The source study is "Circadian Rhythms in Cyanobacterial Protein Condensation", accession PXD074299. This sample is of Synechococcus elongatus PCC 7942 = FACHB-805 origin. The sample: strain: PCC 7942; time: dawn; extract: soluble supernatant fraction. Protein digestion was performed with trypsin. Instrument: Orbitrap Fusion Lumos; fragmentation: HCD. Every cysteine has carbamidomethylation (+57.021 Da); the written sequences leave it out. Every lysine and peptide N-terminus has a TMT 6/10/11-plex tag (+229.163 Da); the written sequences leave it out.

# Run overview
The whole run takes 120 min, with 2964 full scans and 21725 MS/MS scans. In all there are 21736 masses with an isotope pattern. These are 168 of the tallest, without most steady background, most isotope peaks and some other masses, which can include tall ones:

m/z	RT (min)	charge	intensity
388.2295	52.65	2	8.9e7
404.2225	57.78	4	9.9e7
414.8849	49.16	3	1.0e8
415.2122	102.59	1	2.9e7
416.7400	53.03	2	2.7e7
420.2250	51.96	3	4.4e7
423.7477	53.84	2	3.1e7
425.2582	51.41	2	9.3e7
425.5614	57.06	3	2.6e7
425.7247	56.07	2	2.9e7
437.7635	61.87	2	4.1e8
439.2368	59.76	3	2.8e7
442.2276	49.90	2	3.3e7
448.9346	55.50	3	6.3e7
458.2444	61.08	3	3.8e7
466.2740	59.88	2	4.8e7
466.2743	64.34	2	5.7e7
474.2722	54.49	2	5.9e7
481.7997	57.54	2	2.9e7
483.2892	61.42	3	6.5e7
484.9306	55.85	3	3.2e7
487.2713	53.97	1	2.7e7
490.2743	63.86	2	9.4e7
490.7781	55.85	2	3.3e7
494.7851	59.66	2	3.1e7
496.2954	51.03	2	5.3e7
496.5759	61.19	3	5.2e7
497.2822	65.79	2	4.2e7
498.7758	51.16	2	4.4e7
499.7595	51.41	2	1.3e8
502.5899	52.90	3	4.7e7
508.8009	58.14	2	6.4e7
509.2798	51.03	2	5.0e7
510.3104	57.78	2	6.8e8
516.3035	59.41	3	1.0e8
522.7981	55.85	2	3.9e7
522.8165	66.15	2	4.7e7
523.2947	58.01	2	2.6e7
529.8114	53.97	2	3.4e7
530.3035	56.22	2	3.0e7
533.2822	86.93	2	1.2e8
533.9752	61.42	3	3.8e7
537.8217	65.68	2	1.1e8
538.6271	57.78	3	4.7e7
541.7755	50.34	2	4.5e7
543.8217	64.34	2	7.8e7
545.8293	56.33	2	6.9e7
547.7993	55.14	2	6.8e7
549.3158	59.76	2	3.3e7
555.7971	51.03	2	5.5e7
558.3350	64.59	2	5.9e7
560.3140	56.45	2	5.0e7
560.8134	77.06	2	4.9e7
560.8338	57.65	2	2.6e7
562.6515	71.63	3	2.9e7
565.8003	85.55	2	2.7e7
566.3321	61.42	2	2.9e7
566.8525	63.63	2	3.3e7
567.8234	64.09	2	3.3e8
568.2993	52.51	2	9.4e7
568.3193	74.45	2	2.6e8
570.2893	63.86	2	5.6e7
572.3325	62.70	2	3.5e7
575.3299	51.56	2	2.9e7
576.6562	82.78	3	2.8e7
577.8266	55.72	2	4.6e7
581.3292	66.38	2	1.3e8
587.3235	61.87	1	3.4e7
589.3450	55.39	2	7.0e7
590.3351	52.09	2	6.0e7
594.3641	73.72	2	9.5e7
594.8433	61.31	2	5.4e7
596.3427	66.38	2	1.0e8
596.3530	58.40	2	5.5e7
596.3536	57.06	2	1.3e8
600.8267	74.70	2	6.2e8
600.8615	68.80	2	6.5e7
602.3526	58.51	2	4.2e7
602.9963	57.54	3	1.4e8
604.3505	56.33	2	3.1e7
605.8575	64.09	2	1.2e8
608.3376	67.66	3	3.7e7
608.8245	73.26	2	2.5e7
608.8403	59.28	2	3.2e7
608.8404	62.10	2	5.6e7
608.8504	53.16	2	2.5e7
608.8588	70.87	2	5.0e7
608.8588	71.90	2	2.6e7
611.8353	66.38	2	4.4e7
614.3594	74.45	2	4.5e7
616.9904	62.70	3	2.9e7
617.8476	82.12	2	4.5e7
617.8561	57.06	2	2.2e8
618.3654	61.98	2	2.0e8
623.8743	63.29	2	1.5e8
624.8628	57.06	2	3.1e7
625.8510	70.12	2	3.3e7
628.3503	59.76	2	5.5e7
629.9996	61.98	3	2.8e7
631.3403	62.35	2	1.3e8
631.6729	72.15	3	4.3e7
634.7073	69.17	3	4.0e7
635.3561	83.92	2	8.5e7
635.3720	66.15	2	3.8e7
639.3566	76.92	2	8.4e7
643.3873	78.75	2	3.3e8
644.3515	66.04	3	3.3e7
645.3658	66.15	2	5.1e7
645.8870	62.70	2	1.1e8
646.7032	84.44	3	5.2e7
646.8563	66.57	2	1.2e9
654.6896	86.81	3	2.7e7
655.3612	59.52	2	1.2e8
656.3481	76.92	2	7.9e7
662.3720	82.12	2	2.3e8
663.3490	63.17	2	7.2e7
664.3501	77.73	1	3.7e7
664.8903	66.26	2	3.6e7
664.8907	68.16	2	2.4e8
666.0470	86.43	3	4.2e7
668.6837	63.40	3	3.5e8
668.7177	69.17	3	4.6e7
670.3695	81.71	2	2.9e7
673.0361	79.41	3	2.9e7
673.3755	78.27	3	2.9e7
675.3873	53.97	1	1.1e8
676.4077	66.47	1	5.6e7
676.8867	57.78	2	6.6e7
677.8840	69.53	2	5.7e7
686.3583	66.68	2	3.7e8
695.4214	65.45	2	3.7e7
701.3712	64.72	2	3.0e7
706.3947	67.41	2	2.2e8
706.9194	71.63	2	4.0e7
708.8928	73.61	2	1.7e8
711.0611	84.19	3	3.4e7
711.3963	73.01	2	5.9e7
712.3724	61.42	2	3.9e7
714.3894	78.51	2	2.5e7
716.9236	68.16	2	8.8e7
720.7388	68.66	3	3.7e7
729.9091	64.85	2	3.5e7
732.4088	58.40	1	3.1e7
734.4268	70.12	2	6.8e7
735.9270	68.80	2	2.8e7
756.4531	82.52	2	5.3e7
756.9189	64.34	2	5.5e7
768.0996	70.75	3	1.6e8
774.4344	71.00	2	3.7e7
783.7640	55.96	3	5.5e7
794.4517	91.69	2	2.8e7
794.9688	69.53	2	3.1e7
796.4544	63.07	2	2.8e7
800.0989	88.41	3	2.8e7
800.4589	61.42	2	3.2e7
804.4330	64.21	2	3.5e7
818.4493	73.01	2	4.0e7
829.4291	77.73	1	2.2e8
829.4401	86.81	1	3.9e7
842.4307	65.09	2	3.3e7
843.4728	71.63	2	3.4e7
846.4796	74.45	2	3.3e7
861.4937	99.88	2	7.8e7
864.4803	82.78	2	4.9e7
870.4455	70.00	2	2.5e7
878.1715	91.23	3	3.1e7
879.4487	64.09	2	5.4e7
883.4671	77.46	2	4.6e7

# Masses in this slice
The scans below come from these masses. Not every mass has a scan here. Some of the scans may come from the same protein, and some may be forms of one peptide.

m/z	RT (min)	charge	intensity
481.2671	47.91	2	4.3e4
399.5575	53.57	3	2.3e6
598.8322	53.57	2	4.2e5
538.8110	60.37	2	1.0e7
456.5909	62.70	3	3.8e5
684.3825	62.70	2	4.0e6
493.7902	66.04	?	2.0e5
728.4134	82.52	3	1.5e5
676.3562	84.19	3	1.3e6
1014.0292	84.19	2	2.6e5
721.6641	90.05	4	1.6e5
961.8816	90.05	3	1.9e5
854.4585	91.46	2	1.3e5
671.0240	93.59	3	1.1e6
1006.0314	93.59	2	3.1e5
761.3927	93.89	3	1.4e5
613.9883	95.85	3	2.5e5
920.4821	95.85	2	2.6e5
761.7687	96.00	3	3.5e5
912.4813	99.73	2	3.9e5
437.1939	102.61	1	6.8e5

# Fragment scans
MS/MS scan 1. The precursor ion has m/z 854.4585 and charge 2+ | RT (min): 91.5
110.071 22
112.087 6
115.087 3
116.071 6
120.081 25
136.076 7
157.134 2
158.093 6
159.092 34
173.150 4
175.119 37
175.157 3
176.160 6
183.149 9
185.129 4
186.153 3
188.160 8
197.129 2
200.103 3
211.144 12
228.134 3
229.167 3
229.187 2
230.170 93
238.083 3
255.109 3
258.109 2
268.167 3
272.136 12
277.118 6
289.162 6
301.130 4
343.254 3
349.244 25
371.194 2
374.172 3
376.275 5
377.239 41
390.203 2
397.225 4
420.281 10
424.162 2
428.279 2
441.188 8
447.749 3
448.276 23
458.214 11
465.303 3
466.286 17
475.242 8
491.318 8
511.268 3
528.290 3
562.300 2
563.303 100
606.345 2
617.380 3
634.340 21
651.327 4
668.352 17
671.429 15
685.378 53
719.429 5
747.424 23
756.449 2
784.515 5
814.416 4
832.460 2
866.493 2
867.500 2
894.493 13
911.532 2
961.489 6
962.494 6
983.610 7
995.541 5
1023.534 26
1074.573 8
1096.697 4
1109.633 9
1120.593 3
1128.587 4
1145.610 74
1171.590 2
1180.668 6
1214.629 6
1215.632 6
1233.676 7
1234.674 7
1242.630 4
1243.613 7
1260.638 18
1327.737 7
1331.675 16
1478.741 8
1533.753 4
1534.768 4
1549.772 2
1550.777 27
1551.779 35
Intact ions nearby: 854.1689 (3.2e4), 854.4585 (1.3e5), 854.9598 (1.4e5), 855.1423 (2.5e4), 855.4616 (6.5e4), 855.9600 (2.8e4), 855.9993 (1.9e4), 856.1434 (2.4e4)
Proposed peptide: FAN[+0.9840]AIFEPLWNR
Posterior probability: 99%
Not ruled out: none in contention
From: Glucose-6-phosphate 1-dehydrogenase (zwf, P29686)
Peak identities: y1+ at 175.119, y2+ at 289.162, y3+ at 475.242, y5+ at 685.378, y6+ at 814.416, y7+ at 961.489, y8+ at 1074.573, y9+ at 1145.610, y10+ at 1260.638, y11+ at 1331.675, b1+ at 377.239, b2+ at 448.276, b3+ at 563.303, b4+ at 634.340, b5+ at 747.424, b6+ at 894.493, b7+ at 1023.534, b8+ at 1120.593, b9+ at 1233.676, y1-NH3+ at 158.093, y2-NH3+ at 272.136, y3-NH3+ at 458.214, y5-NH3+ at 668.352, y9-NH3+ at 1128.587, y10-H2O+ at 1242.630, y10-NH3+ at 1243.613, a1+ at 349.244, a2+ at 420.281, a4+ at 606.345, a5+ at 719.429, a6+ at 866.493, a7+ at 995.541, AI-CO internal at 157.134, PL-CO internal at 183.149, AI internal at 185.129, PL internal at 211.144, AN[+0.9840]A internal at 258.109, FE internal at 277.118, WN internal at 301.130, AN[+0.9840]AI internal at 371.194, FEP internal at 374.172, IFE internal at 390.203, PLW internal at 397.225, PLWN internal at 511.268, R-NH3 immonium at 112.087, F immonium at 120.081, W immonium at 159.092, whole tag at 230.170, y7+ isotope at 962.494, b9+ isotope at 1234.674

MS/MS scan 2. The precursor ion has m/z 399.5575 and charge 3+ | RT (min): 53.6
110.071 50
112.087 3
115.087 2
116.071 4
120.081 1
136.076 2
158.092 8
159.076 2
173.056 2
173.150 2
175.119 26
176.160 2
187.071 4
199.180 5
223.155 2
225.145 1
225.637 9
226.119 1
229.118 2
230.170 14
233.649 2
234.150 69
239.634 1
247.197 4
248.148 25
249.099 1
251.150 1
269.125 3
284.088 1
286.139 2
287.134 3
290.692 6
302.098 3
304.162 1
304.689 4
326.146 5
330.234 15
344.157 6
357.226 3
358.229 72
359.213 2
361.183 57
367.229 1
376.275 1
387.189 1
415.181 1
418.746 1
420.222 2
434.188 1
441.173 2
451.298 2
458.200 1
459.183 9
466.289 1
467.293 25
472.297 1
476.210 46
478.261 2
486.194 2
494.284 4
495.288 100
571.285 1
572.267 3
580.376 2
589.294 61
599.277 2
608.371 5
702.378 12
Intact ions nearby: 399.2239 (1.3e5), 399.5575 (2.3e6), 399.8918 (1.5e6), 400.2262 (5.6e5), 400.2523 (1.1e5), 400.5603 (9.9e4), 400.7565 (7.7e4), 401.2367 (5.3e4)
Proposed peptide: QHIIDGER
Posterior probability: 99%
Not ruled out: none in contention
From: Methionine synthase (Synpcc7942_1372, Q31NG7)
Peak identities: y1+ at 175.119, y2+ at 304.162, y3+ at 361.183, y4+ at 476.210, y5+ at 589.294, y6+ at 702.378, y7++ at 420.222, b1+ at 358.229, b2+ at 495.288, b2++ at 248.148, b3+ at 608.371, b3++ at 304.689, b5++ at 418.746, y1-NH3+ at 158.092, y2-NH3+ at 287.134, y3-NH3+ at 344.157, y4-H2O+ at 458.200, y4-NH3+ at 459.183, y5-H2O+ at 571.285, y5-NH3+ at 572.267, b2-NH3+ at 478.261, b2-NH3++ at 239.634, a1+ at 330.234, a2+ at 467.293, a3+ at 580.376, GE-CO internal at 159.076, DG internal at 173.056, GE internal at 187.071, HI-CO internal at 223.155, ID internal at 229.118, HI internal at 251.150, DGE-H2O internal at 284.088, IDG internal at 286.139, DGE internal at 302.098, IDGE internal at 415.181, H immonium at 110.071, R-NH3 immonium at 112.087, whole tag at 230.170

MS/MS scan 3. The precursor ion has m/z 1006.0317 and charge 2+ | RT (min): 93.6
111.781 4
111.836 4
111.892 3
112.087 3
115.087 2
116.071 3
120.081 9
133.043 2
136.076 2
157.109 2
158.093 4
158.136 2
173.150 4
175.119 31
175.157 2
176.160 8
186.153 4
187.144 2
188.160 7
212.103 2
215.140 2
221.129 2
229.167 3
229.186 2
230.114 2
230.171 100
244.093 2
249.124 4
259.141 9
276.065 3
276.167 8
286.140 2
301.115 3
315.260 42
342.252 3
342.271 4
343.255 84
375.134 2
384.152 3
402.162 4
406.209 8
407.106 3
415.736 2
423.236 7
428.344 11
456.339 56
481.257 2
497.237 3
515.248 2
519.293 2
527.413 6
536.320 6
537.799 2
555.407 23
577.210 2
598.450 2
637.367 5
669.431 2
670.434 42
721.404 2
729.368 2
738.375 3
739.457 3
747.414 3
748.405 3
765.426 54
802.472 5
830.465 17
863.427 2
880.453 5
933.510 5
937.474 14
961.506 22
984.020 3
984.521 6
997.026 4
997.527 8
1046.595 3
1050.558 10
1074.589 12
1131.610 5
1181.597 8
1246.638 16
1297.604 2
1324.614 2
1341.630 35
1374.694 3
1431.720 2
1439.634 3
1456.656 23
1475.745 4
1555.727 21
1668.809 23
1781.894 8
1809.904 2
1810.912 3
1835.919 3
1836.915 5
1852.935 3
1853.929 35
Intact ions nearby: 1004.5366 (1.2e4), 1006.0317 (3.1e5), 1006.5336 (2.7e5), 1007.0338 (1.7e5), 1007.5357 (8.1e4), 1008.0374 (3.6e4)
Proposed peptide: LLVDCMLGDQTLFTR
Posterior probability: 99%
Not ruled out: none in contention
From: Glucose-6-phosphate 1-dehydrogenase (zwf, P29686)
Peak identities: y1+ at 175.119, y2+ at 276.167, y3+ at 423.236, y4+ at 536.320, y5+ at 637.367, y6+ at 765.426, y7+ at 880.453, y8+ at 937.474, y9+ at 1050.558, y10+ at 1181.597, y11+ at 1341.630, y12+ at 1456.656, y13+ at 1555.727, y14+ at 1668.809, b1+ at 343.255, b2+ at 456.339, b3+ at 555.407, b4+ at 670.434, b5+ at 830.465, b6+ at 961.506, b7+ at 1074.589, b8+ at 1131.610, b9+ at 1246.638, b10+ at 1374.694, b11+ at 1475.745, y1-H2O+ at 157.109, y1-NH3+ at 158.093, y2-NH3+ at 259.141, y3-NH3+ at 406.209, y4-NH3+ at 519.293, y6-H2O+ at 747.414, y6-NH3+ at 748.405, y7-NH3+ at 863.427, y11-NH3+ at 1324.614, y12-NH3+ at 1439.634, a1+ at 315.260, a2+ at 428.344, a3+ at 527.413, a5+ at 802.472, a6+ at 933.510, a7+ at 1046.595, p-H2O++ at 997.026, p-NH3++ at 997.527, TL-CO internal at 187.144, QT-H2O internal at 212.103, TL internal at 215.140, FT-CO internal at 221.129, QT internal at 230.114, DQ internal at 244.093, FT internal at 249.124, DC internal at 276.065, LGD internal at 286.140, GDQ internal at 301.115, VDC internal at 375.134, GDQT internal at 402.162, DCM internal at 407.106, R-NH3 immonium at 112.087, F immonium at 120.081, C(cam) immonium at 133.043, whole tag at 230.171

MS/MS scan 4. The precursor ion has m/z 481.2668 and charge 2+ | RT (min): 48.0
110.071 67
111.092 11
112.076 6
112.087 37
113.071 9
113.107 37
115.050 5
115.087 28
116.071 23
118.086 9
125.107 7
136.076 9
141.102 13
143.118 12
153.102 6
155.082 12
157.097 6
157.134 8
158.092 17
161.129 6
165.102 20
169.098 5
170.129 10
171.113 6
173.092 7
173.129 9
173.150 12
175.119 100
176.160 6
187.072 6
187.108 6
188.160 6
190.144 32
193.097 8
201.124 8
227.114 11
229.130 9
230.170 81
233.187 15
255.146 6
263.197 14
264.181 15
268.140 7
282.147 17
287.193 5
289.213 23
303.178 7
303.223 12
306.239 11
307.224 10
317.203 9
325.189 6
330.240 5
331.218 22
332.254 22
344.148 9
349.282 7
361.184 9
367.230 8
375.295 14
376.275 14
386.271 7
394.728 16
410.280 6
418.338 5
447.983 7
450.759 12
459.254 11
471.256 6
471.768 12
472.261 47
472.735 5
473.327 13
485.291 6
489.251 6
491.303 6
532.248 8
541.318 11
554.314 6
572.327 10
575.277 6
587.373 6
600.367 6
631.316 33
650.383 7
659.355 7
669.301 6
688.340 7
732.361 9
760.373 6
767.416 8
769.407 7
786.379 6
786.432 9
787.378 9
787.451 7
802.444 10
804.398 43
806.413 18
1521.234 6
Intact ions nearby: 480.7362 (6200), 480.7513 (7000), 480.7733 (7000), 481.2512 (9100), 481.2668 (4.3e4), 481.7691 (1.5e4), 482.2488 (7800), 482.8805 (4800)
Proposed peptide: TPGSSQR
Posterior probability: 98%
Not ruled out: none in contention
From: Glucose-6-phosphate 1-dehydrogenase (zwf, P29686)
Peak identities: y1+ at 175.119, y2+ at 303.178, y6+ at 631.316, b1+ at 331.218, b3+ at 485.291, b4+ at 572.327, b5+ at 659.355, y1-NH3+ at 158.092, b4-H2O+ at 554.314, b6-H2O+ at 769.407, a1+ at 303.223, p-H2O++ at 472.261, R-NH3 immonium at 112.087, whole tag at 230.170

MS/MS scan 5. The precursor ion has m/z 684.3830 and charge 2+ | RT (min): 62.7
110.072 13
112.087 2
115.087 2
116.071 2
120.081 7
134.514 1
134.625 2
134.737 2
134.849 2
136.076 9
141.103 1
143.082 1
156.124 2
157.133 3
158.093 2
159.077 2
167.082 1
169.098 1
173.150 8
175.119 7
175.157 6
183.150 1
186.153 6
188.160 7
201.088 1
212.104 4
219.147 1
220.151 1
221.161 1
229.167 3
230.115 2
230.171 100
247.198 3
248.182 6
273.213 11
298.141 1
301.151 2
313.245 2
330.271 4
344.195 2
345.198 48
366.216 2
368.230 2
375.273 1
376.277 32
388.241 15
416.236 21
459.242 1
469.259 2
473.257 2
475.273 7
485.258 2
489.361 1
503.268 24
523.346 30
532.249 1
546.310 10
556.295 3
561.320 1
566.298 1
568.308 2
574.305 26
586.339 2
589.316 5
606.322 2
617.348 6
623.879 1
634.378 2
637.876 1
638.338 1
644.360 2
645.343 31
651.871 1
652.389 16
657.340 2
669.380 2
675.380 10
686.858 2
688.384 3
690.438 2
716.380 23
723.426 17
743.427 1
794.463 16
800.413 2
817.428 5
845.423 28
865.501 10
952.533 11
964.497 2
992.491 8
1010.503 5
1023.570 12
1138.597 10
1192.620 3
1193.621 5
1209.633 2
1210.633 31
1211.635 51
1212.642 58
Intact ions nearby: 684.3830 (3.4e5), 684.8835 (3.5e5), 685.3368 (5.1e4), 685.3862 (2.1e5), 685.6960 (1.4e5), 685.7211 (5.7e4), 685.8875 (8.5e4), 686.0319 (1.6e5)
Proposed peptide: DASAAAEFK
Posterior probability: 99%
Not ruled out: none in contention
From: Rubrerythrin (Synpcc7942_1649, Q31MP0)
Peak identities: y1+ at 376.277, y2+ at 523.346, y3+ at 652.389, y4+ at 723.426, y5+ at 794.463, y6+ at 865.501, y7+ at 952.533, y8+ at 1023.570, b1+ at 345.198, b2+ at 416.236, b3+ at 503.268, b4+ at 574.305, b5+ at 645.343, b6+ at 716.380, b7+ at 845.423, b8+ at 992.491, y3-H2O+ at 634.378, b3-H2O+ at 485.258, b4-H2O+ at 556.295, a2+ at 388.241, a3+ at 475.273, a4+ at 546.310, a5+ at 617.348, a6+ at 688.384, a7+ at 817.428, a8+ at 964.497, p-H2O++ at 675.380, AA-CO internal at 115.087, AA internal at 143.082, AS internal at 159.077, AE internal at 201.088, ASA-H2O internal at 212.104, ASA internal at 230.115, ASAA internal at 301.151, F immonium at 120.081, whole tag at 230.171

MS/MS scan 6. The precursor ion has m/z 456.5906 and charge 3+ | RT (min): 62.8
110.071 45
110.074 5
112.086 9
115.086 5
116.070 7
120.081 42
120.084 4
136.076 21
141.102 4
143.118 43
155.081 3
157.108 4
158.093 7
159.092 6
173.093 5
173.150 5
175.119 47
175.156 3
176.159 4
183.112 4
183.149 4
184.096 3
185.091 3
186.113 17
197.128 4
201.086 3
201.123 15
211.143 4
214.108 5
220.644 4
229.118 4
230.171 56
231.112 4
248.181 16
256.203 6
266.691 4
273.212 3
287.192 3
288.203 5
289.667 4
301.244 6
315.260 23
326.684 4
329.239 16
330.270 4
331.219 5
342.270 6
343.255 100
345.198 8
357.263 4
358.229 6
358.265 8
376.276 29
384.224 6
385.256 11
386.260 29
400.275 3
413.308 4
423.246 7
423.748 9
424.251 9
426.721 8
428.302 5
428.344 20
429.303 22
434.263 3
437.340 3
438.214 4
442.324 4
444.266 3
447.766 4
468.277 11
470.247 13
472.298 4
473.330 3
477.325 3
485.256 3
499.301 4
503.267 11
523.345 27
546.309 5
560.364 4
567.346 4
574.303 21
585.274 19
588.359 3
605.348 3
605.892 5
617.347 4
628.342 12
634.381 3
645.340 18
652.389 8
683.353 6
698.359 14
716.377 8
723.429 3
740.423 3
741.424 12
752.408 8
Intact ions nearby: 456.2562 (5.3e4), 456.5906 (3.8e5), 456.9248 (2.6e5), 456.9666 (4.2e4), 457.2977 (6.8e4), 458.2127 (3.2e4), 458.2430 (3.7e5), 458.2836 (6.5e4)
Same neutral mass as scan 5, at another charge and at about the same time. Shared peaks include that scan's b3+, b4+, b5+, b6+, y1+, y2+, y3+ and y4+.
Proposed peptide: DASAAAEFK
Posterior probability: 99%
Not ruled out: none in contention
From: Rubrerythrin (Synpcc7942_1649, Q31MP0)
Peak identities: y1+ at 376.276, y2+ at 523.345, y3+ at 652.389, y4+ at 723.429, b1+ at 345.198, b3+ at 503.267, b4+ at 574.303, b5+ at 645.340, b6+ at 716.377, y1-H2O+ at 358.265, y3-H2O+ at 634.381, y6-H2O++ at 424.251, b3-H2O+ at 485.256, a4+ at 546.309, a5+ at 617.347, F immonium at 120.081, whole tag at 230.171

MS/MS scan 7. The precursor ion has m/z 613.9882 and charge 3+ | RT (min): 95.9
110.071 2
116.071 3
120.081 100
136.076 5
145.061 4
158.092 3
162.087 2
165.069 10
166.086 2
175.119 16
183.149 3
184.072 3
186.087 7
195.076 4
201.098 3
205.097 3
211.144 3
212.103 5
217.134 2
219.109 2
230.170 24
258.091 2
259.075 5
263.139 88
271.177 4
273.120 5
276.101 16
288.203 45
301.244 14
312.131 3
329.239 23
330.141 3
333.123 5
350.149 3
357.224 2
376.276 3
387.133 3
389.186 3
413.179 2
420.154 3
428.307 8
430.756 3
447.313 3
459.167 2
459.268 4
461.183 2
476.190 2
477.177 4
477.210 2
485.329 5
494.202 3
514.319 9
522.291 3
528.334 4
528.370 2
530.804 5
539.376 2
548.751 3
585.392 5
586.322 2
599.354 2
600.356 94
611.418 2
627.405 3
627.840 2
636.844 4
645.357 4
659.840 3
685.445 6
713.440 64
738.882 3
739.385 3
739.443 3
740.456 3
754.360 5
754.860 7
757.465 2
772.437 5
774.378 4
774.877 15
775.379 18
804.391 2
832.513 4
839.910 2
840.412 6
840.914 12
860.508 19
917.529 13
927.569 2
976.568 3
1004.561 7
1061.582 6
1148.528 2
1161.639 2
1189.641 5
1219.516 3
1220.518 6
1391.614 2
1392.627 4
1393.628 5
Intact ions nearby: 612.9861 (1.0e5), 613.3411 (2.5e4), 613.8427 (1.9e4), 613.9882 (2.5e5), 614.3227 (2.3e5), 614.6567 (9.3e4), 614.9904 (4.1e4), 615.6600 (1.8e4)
Proposed peptide: VVGDLFGSGQM[+15.9949]QLPF
Posterior probability: 99%
Not ruled out: none in contention
From: Methionine synthase (Synpcc7942_1372, Q31NG7)
Peak identities: y1+ at 166.086, y2+ at 263.139, b1+ at 329.239, b2+ at 428.307, b3+ at 485.329, b4+ at 600.356, b5+ at 713.440, b6+ at 860.508, b7+ at 917.529, b8+ at 1004.561, b9+ at 1061.582, b10+ at 1189.641, a1+ at 301.244, a5+ at 685.445, a6+ at 832.513, a8+ at 976.568, a10+ at 1161.639, GS internal at 145.061, GQ-CO internal at 158.092, LP-CO internal at 183.149, GQ internal at 186.087, FG internal at 205.097, LP internal at 211.144, SGQ internal at 273.120, QM[+15.9949] internal at 276.101, GSGQ internal at 330.141, GQM[+15.9949] internal at 333.123, M[+15.9949]QL internal at 389.186, SGQM[+15.9949] internal at 420.154, GQM[+15.9949]Q internal at 461.183, F immonium at 120.081, whole tag at 230.170

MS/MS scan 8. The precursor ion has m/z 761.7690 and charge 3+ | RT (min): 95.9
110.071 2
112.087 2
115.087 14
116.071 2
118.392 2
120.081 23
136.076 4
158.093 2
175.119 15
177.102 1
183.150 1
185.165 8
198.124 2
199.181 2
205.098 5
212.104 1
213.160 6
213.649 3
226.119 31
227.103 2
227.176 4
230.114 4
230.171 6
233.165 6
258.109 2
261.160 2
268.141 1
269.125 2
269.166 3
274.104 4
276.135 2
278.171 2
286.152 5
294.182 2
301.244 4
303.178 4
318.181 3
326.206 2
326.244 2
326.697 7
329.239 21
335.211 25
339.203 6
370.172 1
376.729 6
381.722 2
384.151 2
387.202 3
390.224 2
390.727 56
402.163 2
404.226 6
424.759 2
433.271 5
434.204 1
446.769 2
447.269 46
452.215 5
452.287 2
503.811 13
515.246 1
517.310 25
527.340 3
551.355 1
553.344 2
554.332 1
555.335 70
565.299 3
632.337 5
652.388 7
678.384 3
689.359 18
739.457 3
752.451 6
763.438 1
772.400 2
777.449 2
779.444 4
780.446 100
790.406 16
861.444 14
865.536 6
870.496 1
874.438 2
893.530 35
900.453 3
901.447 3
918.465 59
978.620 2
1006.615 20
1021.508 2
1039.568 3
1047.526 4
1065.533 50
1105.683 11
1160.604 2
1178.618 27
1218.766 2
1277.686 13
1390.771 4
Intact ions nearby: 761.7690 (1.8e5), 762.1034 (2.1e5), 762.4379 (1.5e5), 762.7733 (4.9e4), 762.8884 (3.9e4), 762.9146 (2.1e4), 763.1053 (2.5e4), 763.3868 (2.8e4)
Proposed peptide: VPEPQILVIFGATGDLTQR
Posterior probability: 99%
Not ruled out: none in contention
From: Glucose-6-phosphate 1-dehydrogenase (zwf, P29686)
Peak identities: y1+ at 175.119, y2+ at 303.178, y3+ at 404.226, y4+ at 517.310, y5+ at 632.337, y6+ at 689.359, y7+ at 790.406, y8+ at 861.444, y9+ at 918.465, y10+ at 1065.533, y11+ at 1178.618, y12+ at 1277.686, y13+ at 1390.771, b1+ at 329.239, b3+ at 555.335, b4+ at 652.388, b5+ at 780.446, b6+ at 893.530, b7+ at 1006.615, b8+ at 1105.683, b9+ at 1218.766, y1-NH3+ at 158.093, y2-NH3+ at 286.152, y3-NH3+ at 387.202, y7-H2O+ at 772.400, y9-H2O+ at 900.453, y9-NH3+ at 901.447, y10-H2O+ at 1047.526, y11-H2O+ at 1160.604, a1+ at 301.244, a3+ at 527.340, a5+ at 752.451, a6+ at 865.536, a7+ at 978.620, FG-CO internal at 177.102, LV-CO internal at 185.165, PQ-CO internal at 198.124, IL-CO internal at 199.181, FG internal at 205.098, TQ-H2O internal at 212.104, LV internal at 213.160, PQ internal at 226.119, PE internal at 227.103, IL internal at 227.176, TQ internal at 230.114, IF-CO internal at 233.165, IF internal at 261.160, TGD internal at 274.104, FGA internal at 276.135, IFG internal at 318.181, ILV internal at 326.244, PQI internal at 339.203, PEPQ internal at 452.215, PQIL internal at 452.287, PQILV internal at 551.355, PEPQI internal at 565.299, PEPQIL internal at 678.384, R-NH3 immonium at 112.087, F immonium at 120.081, whole tag at 230.171

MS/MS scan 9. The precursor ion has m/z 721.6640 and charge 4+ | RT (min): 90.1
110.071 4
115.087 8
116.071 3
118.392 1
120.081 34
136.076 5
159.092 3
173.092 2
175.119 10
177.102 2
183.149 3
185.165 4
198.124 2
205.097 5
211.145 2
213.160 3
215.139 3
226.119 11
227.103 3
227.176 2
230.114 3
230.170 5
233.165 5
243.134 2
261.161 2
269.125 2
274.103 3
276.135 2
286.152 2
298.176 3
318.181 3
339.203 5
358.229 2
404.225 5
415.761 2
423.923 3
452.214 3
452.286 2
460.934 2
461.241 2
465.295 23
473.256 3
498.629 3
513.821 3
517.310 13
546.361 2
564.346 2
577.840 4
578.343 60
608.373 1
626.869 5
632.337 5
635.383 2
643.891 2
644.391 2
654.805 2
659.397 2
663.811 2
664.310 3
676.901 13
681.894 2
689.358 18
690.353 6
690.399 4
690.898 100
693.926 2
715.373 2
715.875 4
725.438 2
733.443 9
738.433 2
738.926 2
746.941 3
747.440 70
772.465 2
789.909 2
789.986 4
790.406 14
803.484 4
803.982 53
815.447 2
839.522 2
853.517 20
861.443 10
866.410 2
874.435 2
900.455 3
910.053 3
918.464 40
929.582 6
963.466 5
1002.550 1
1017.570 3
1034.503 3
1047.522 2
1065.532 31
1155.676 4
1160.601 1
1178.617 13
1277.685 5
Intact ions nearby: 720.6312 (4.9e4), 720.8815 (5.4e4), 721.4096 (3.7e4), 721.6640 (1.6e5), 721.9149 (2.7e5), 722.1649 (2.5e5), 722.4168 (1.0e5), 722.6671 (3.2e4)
Against scan 8, this peptide measures about 600.34 Da heavier. Recurring here: scan 8's y5+, y6+, y7+, y8+, y9+, y10+, y11+ and y12+. Moved by the same mass: that scan's b1+ to 929.582 (b4+ here), b3+ to 1155.676 (b6+ here).
Proposed peptide: QDKVPEPQILVIFGATGDLTQR
Posterior probability: 99%
Not ruled out: none in contention
From: Glucose-6-phosphate 1-dehydrogenase (zwf, P29686)
Peak identities: y1+ at 175.119, y3+ at 404.225, y4+ at 517.310, y5+ at 632.337, y6+ at 689.358, y7+ at 790.406, y8+ at 861.443, y9+ at 918.464, y10+ at 1065.532, y11+ at 1178.617, y12+ at 1277.685, b1+ at 358.229, b2+ at 473.256, b3++ at 415.761, b4+ at 929.582, b4++ at 465.295, b5++ at 513.821, b6+ at 1155.676, b6++ at 578.343, b7++ at 626.869, b8++ at 690.898, b9++ at 747.440, b10++ at 803.982, b11++ at 853.517, b12++ at 910.053, y2-NH3+ at 286.152, y9-H2O+ at 900.455, y10-H2O+ at 1047.522, y11-H2O+ at 1160.601, b8-H2O++ at 681.894, b9-H2O++ at 738.433, b9-NH3++ at 738.926, AT internal at 173.092, FG-CO internal at 177.102, LV-CO internal at 185.165, PQ-CO internal at 198.124, FG internal at 205.097, LV internal at 213.160, LT internal at 215.139, PQ internal at 226.119, PE internal at 227.103, IL internal at 227.176, TQ internal at 230.114, IF-CO internal at 233.165, IF internal at 261.161, TGD internal at 274.103, FGA internal at 276.135, IFG internal at 318.181, PQI internal at 339.203, PEPQ internal at 452.214, PQIL internal at 452.286, F immonium at 120.081, whole tag at 230.170, y6+ isotope at 690.353

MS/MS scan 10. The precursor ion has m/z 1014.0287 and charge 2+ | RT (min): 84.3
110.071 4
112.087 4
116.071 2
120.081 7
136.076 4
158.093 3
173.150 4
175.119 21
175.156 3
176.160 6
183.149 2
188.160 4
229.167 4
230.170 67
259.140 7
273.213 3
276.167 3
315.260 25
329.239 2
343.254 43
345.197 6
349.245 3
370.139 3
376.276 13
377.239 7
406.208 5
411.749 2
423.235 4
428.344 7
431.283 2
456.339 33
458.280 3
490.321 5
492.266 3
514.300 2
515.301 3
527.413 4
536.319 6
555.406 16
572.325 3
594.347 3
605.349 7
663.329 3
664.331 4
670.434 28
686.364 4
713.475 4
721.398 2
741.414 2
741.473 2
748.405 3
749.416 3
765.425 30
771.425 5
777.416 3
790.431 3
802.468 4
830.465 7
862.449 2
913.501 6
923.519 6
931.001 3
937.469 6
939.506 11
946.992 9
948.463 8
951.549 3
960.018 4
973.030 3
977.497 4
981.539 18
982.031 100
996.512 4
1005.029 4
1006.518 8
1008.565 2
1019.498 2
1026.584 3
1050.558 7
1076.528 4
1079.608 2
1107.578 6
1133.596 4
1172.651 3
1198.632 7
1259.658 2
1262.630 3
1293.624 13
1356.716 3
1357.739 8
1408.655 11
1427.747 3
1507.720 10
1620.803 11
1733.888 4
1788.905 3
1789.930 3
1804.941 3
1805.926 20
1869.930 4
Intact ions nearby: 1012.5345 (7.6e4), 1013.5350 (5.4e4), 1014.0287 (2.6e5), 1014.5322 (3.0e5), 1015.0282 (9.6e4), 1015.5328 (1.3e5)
Compared with scan 3, the neutral mass is about 15.99 Da heavier. Shared peaks include scan 3's b5+, y1+, y2+, y3+, y4+, y6+, y8+ and y9+. Moved by the same mass: that scan's b6+ to 977.497, b9+ to 1262.630.
Proposed peptide: LLVDCM[+15.9949]LGDQTLFTR
Posterior probability: 99%
Not ruled out: none in contention
From: Glucose-6-phosphate 1-dehydrogenase (zwf, P29686)
Peak identities: y1+ at 175.119, y2+ at 276.167, y3+ at 423.235, y4+ at 536.319, y6+ at 765.425, y8+ at 937.469, y9+ at 1050.558, b1+ at 343.254, b2+ at 456.339, b3+ at 555.406, b4+ at 670.434, b5+ at 830.465, b6+ at 977.497, b9+ at 1262.630, y1-NH3+ at 158.093, y2-NH3+ at 259.140, y3-NH3+ at 406.208, y6-NH3+ at 748.405, y7-H2O+ at 862.449, y10-CH4SO+ at 1133.596, y11-CH4SO+ at 1293.624, y12-CH4SO+ at 1408.655, y13-CH4SO+ at 1507.720, y14-CH4SO+ at 1620.803, b6-CH4SO+ at 913.501, b7-CH4SO+ at 1026.584, b9-CH4SO+ at 1198.632, b11-CH4SO+ at 1427.747, b13-H2O+ at 1733.888, a1+ at 315.260, a2+ at 428.344, a3+ at 527.413, a5+ at 802.468, p-CH4SO++ at 982.031, p-H2O++ at 1005.029, R-NH3 immonium at 112.087, F immonium at 120.081, whole tag at 230.170

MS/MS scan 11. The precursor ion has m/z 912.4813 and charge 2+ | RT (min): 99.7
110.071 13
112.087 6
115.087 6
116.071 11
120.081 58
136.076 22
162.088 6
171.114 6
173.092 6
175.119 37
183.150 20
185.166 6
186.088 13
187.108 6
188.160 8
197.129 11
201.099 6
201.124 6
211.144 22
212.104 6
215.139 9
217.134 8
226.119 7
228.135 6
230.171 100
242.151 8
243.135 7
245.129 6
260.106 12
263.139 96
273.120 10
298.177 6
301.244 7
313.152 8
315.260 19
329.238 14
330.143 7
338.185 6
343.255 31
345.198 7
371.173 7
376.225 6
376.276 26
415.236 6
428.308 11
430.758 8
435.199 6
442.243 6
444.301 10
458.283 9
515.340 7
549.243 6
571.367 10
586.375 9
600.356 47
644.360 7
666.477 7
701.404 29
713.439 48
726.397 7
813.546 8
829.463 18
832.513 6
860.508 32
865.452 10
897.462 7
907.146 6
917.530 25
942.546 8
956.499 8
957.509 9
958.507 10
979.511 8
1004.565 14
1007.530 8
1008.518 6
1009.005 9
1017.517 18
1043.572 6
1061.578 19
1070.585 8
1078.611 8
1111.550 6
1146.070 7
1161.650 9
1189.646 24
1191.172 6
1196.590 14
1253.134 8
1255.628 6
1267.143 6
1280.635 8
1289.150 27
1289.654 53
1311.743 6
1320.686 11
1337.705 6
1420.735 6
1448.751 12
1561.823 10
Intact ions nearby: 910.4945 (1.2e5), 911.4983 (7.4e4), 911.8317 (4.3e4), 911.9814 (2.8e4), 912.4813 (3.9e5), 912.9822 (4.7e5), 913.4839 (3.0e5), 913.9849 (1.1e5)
Against scan 7, the neutral mass is about 15.99 Da lighter. Shared peaks include that scan's b4+, b5+, b6+, b7+, b8+, b9+, b10+ and y2+.
Proposed peptide: VVGDLFGSGQMQLPF
Posterior probability: 99%
Not ruled out: none in contention
From: Methionine synthase (Synpcc7942_1372, Q31NG7)
Peak identities: y2+ at 263.139, y3+ at 376.225, b1+ at 329.238, b2+ at 428.308, b4+ at 600.356, b5+ at 713.439, b6+ at 860.508, b7+ at 917.530, b8+ at 1004.565, b9+ at 1061.578, b10+ at 1189.646, b11+ at 1320.686, b12+ at 1448.751, b13+ at 1561.823, y2-H2O+ at 245.129, b9-H2O+ at 1043.572, a1+ at 301.244, a6+ at 832.513, a10+ at 1161.650, a12+ at 1420.735, SGQ internal at 273.120, GSGQ internal at 330.143, F immonium at 120.081, whole tag at 230.171

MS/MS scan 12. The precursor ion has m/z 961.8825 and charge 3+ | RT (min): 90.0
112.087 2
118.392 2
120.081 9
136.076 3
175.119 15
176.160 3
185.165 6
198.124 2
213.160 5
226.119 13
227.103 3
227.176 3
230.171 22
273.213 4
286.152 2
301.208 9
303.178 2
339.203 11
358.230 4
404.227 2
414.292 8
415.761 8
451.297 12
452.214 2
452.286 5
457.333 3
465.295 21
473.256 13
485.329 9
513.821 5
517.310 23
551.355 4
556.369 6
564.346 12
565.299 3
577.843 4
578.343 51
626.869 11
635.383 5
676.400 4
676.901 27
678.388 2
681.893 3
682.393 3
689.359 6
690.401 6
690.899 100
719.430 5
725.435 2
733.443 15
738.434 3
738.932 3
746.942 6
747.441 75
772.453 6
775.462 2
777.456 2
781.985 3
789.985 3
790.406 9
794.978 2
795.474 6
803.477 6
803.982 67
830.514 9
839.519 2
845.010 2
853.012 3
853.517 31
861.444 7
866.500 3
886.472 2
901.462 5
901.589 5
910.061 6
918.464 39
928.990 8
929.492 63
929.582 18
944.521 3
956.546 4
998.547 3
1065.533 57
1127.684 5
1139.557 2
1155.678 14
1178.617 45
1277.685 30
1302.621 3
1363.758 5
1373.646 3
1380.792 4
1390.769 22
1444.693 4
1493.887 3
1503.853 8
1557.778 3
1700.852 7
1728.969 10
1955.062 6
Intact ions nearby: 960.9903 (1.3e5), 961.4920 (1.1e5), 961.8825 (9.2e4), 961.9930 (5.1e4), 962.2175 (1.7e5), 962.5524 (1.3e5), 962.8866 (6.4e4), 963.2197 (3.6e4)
Same neutral mass as scan 9, at another charge and at about the same time. Recurring here: that scan's y4+, y6+, y7+, y8+, y9+, y10+, y11+ and y12+.
Proposed peptide: QDKVPEPQILVIFGATGDLTQR
Posterior probability: 99%
Not ruled out: none in contention
From: Glucose-6-phosphate 1-dehydrogenase (zwf, P29686)
Peak identities: y1+ at 175.119, y2+ at 303.178, y3+ at 404.227, y4+ at 517.310, y6+ at 689.359, y7+ at 790.406, y8+ at 861.444, y9+ at 918.464, y10+ at 1065.533, y11+ at 1178.617, y12+ at 1277.685, y13+ at 1390.769, y14+ at 1503.853, y16+ at 1728.969, y18+ at 1955.062, b1+ at 358.230, b2+ at 473.256, b3+ at 830.514, b3++ at 415.761, b4+ at 929.582, b4++ at 465.295, b5++ at 513.821, b6+ at 1155.678, b6++ at 578.343, b7++ at 626.869, b8+ at 1380.792, b8++ at 690.899, b9+ at 1493.887, b9++ at 747.441, b10++ at 803.982, b11++ at 853.517, b12++ at 910.061, y2-NH3+ at 286.152, b8-NH3+ at 1363.758, b8-H2O++ at 681.893, b9-H2O++ at 738.434, b9-NH3++ at 738.932, b10-H2O++ at 794.978, b10-NH3++ at 795.474, b11-NH3++ at 845.010, a4+ at 901.589, a6+ at 1127.684, LV-CO internal at 185.165, PQ-CO internal at 198.124, LV internal at 213.160, PQ internal at 226.119, PE internal at 227.103, IL internal at 227.176, PQI internal at 339.203, PEPQ internal at 452.214, PQIL internal at 452.286, KV internal at 457.333, PQILV internal at 551.355, PEPQI internal at 565.299, PEPQIL internal at 678.388, R-NH3 immonium at 112.087, F immonium at 120.081, whole tag at 230.171, b8-H2O++ isotope at 682.393
Looks chimeric with: ALAAYFFGSEEAM[+15.9949]IR (2+), giving b2+ at 414.292, b3+ at 485.329, b4+ at 556.369, b5+ at 719.430, b6+ at 866.500

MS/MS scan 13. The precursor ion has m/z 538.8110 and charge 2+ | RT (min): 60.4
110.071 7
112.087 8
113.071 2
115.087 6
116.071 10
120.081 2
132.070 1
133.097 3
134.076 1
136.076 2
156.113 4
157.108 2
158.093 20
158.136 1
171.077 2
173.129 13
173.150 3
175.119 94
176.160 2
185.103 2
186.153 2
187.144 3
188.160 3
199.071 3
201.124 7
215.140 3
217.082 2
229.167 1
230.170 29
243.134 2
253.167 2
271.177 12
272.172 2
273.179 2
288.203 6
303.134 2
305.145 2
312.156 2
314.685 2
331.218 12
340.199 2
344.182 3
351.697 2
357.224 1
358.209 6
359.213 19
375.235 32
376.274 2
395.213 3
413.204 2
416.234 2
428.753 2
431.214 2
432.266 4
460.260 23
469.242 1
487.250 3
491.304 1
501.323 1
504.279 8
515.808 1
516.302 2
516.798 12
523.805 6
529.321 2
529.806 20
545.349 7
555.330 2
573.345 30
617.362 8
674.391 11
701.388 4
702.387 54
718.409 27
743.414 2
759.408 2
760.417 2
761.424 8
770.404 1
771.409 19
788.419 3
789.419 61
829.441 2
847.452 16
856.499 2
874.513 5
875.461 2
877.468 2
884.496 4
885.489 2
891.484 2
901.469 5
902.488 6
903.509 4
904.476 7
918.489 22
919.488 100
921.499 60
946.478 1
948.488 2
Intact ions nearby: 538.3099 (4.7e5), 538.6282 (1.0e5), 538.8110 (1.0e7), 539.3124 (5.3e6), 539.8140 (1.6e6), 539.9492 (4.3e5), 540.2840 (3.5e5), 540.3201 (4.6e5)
Proposed peptide: ETIESIR
Posterior probability: 99%
Not ruled out: none in contention
From: Methionine synthase (Synpcc7942_1372, Q31NG7)
Peak identities: y1+ at 175.119, y2+ at 288.203, y3+ at 375.235, y4+ at 504.279, y5+ at 617.362, y6+ at 718.409, b1+ at 359.213, b2+ at 460.260, b3+ at 573.345, b4+ at 702.387, b5+ at 789.419, y1-H2O+ at 157.108, y1-NH3+ at 158.093, y2-NH3+ at 271.177, y3-H2O+ at 357.224, y3-NH3+ at 358.209, y4-NH3+ at 487.250, y6-NH3+ at 701.388, b3-H2O+ at 555.330, b5-H2O+ at 771.409, b6-H2O+ at 884.496, a1+ at 331.218, a2+ at 432.266, a3+ at 545.349, a4+ at 674.391, a5+ at 761.424, p-H2O++ at 529.806, SI-CO internal at 173.129, TI-CO internal at 187.144, ES-H2O internal at 199.071, SI internal at 201.124, TI internal at 215.140, ES internal at 217.082, IE internal at 243.134, TIE internal at 344.182, TIES internal at 431.214, R-NH3 immonium at 112.087, whole tag at 230.170, b6-H2O+ isotope at 885.489

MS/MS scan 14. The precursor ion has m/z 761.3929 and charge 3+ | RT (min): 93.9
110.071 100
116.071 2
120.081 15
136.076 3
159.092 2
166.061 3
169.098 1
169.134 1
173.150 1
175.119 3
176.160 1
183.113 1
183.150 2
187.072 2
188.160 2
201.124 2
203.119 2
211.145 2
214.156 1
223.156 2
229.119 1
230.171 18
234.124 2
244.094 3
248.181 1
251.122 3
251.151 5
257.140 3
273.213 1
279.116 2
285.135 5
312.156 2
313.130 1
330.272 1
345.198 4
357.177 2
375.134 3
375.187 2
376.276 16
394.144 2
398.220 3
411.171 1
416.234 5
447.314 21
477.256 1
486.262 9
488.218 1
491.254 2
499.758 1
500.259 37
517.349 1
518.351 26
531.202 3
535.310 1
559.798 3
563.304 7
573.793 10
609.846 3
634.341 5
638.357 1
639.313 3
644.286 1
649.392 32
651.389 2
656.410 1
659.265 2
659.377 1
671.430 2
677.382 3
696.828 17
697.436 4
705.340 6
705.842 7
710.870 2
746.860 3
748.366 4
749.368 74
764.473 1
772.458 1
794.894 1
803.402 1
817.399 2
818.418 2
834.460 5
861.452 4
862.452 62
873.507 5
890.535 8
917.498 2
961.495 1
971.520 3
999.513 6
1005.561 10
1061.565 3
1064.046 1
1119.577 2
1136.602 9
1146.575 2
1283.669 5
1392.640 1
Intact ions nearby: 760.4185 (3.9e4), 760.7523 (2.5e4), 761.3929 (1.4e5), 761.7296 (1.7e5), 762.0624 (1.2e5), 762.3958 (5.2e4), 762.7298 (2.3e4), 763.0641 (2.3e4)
Proposed peptide: DAFADLHFMDQLMAAK
Posterior probability: 99%
Not ruled out: none in contention
From: Methionine synthase (Synpcc7942_1372, Q31NG7)
Peak identities: y1+ at 376.276, y2+ at 447.314, y3+ at 518.351, y4+ at 649.392, y6+ at 890.535, y7+ at 1005.561, y8+ at 1136.602, y9+ at 1283.669, y10++ at 710.870, b1+ at 345.198, b2+ at 416.234, b3+ at 563.304, b4+ at 634.341, b5+ at 749.368, b6+ at 862.452, b7+ at 999.513, b7++ at 500.259, b8+ at 1146.575, b8++ at 573.793, b9++ at 639.313, b10+ at 1392.640, b10++ at 696.828, b12++ at 817.399, y6-NH3+ at 873.507, y8-NH3+ at 1119.577, y8-H2O++ at 559.798, b2-H2O+ at 398.220, b7-H2O++ at 491.254, a3+ at 535.310, a6+ at 834.460, a7+ at 971.520, AD internal at 187.072, DL-CO internal at 201.124, LH-CO internal at 223.156, DL internal at 229.119, DQ internal at 244.094, FM-CO internal at 251.122, LH internal at 251.151, HF-CO internal at 257.140, FM internal at 279.116, HF internal at 285.135, DQL internal at 357.177, MDQ internal at 375.134, FMD internal at 394.144, MDQL internal at 488.218, HFMD internal at 531.202, H immonium at 110.071, F immonium at 120.081, whole tag at 230.171

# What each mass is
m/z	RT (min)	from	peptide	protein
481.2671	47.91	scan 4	TPGSSQR	zwf
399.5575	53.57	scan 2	QHIIDGER	Methionine synthase (Q31NG7)
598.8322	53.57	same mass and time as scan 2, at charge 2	QHIIDGER	Methionine synthase (Q31NG7)
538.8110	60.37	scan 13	ETIESIR	Methionine synthase (Q31NG7)
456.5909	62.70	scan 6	DASAAAEFK	Rubrerythrin (Q31MP0)
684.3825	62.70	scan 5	DASAAAEFK	Rubrerythrin (Q31MP0)
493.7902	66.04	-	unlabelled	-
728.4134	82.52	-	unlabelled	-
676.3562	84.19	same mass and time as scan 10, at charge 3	LLVDCM[+15.9949]LGDQTLFTR	zwf
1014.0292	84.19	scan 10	LLVDCM[+15.9949]LGDQTLFTR	zwf
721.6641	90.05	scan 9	QDKVPEPQILVIFGATGDLTQR	zwf
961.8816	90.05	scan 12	QDKVPEPQILVIFGATGDLTQR	zwf
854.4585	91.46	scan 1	FAN[+0.9840]AIFEPLWNR	zwf
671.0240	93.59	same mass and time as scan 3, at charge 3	LLVDCMLGDQTLFTR	zwf
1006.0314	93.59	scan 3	LLVDCMLGDQTLFTR	zwf
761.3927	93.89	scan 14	DAFADLHFMDQLMAAK	Methionine synthase (Q31NG7)
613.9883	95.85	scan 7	VVGDLFGSGQM[+15.9949]QLPF	Methionine synthase (Q31NG7)
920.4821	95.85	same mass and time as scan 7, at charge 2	VVGDLFGSGQM[+15.9949]QLPF	Methionine synthase (Q31NG7)
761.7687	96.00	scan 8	VPEPQILVIFGATGDLTQR	zwf
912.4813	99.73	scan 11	VVGDLFGSGQMQLPF	Methionine synthase (Q31NG7)
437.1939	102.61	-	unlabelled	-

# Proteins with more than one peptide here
- Scans 1, 3, 4, 8, 9, 10 and 12: 5 peptides of Glucose-6-phosphate 1-dehydrogenase (zwf, P29686). These scans cover residues 16-37, 213-224, 412-418 and 443-457 of its 511 residues.
- Scans 2, 7, 11, 13 and 14: 4 peptides of Methionine synthase (Synpcc7942_1372, Q31NG7). These scans cover residues 533-539, 659-666, 696-710 and 852-867 of its 1190 residues.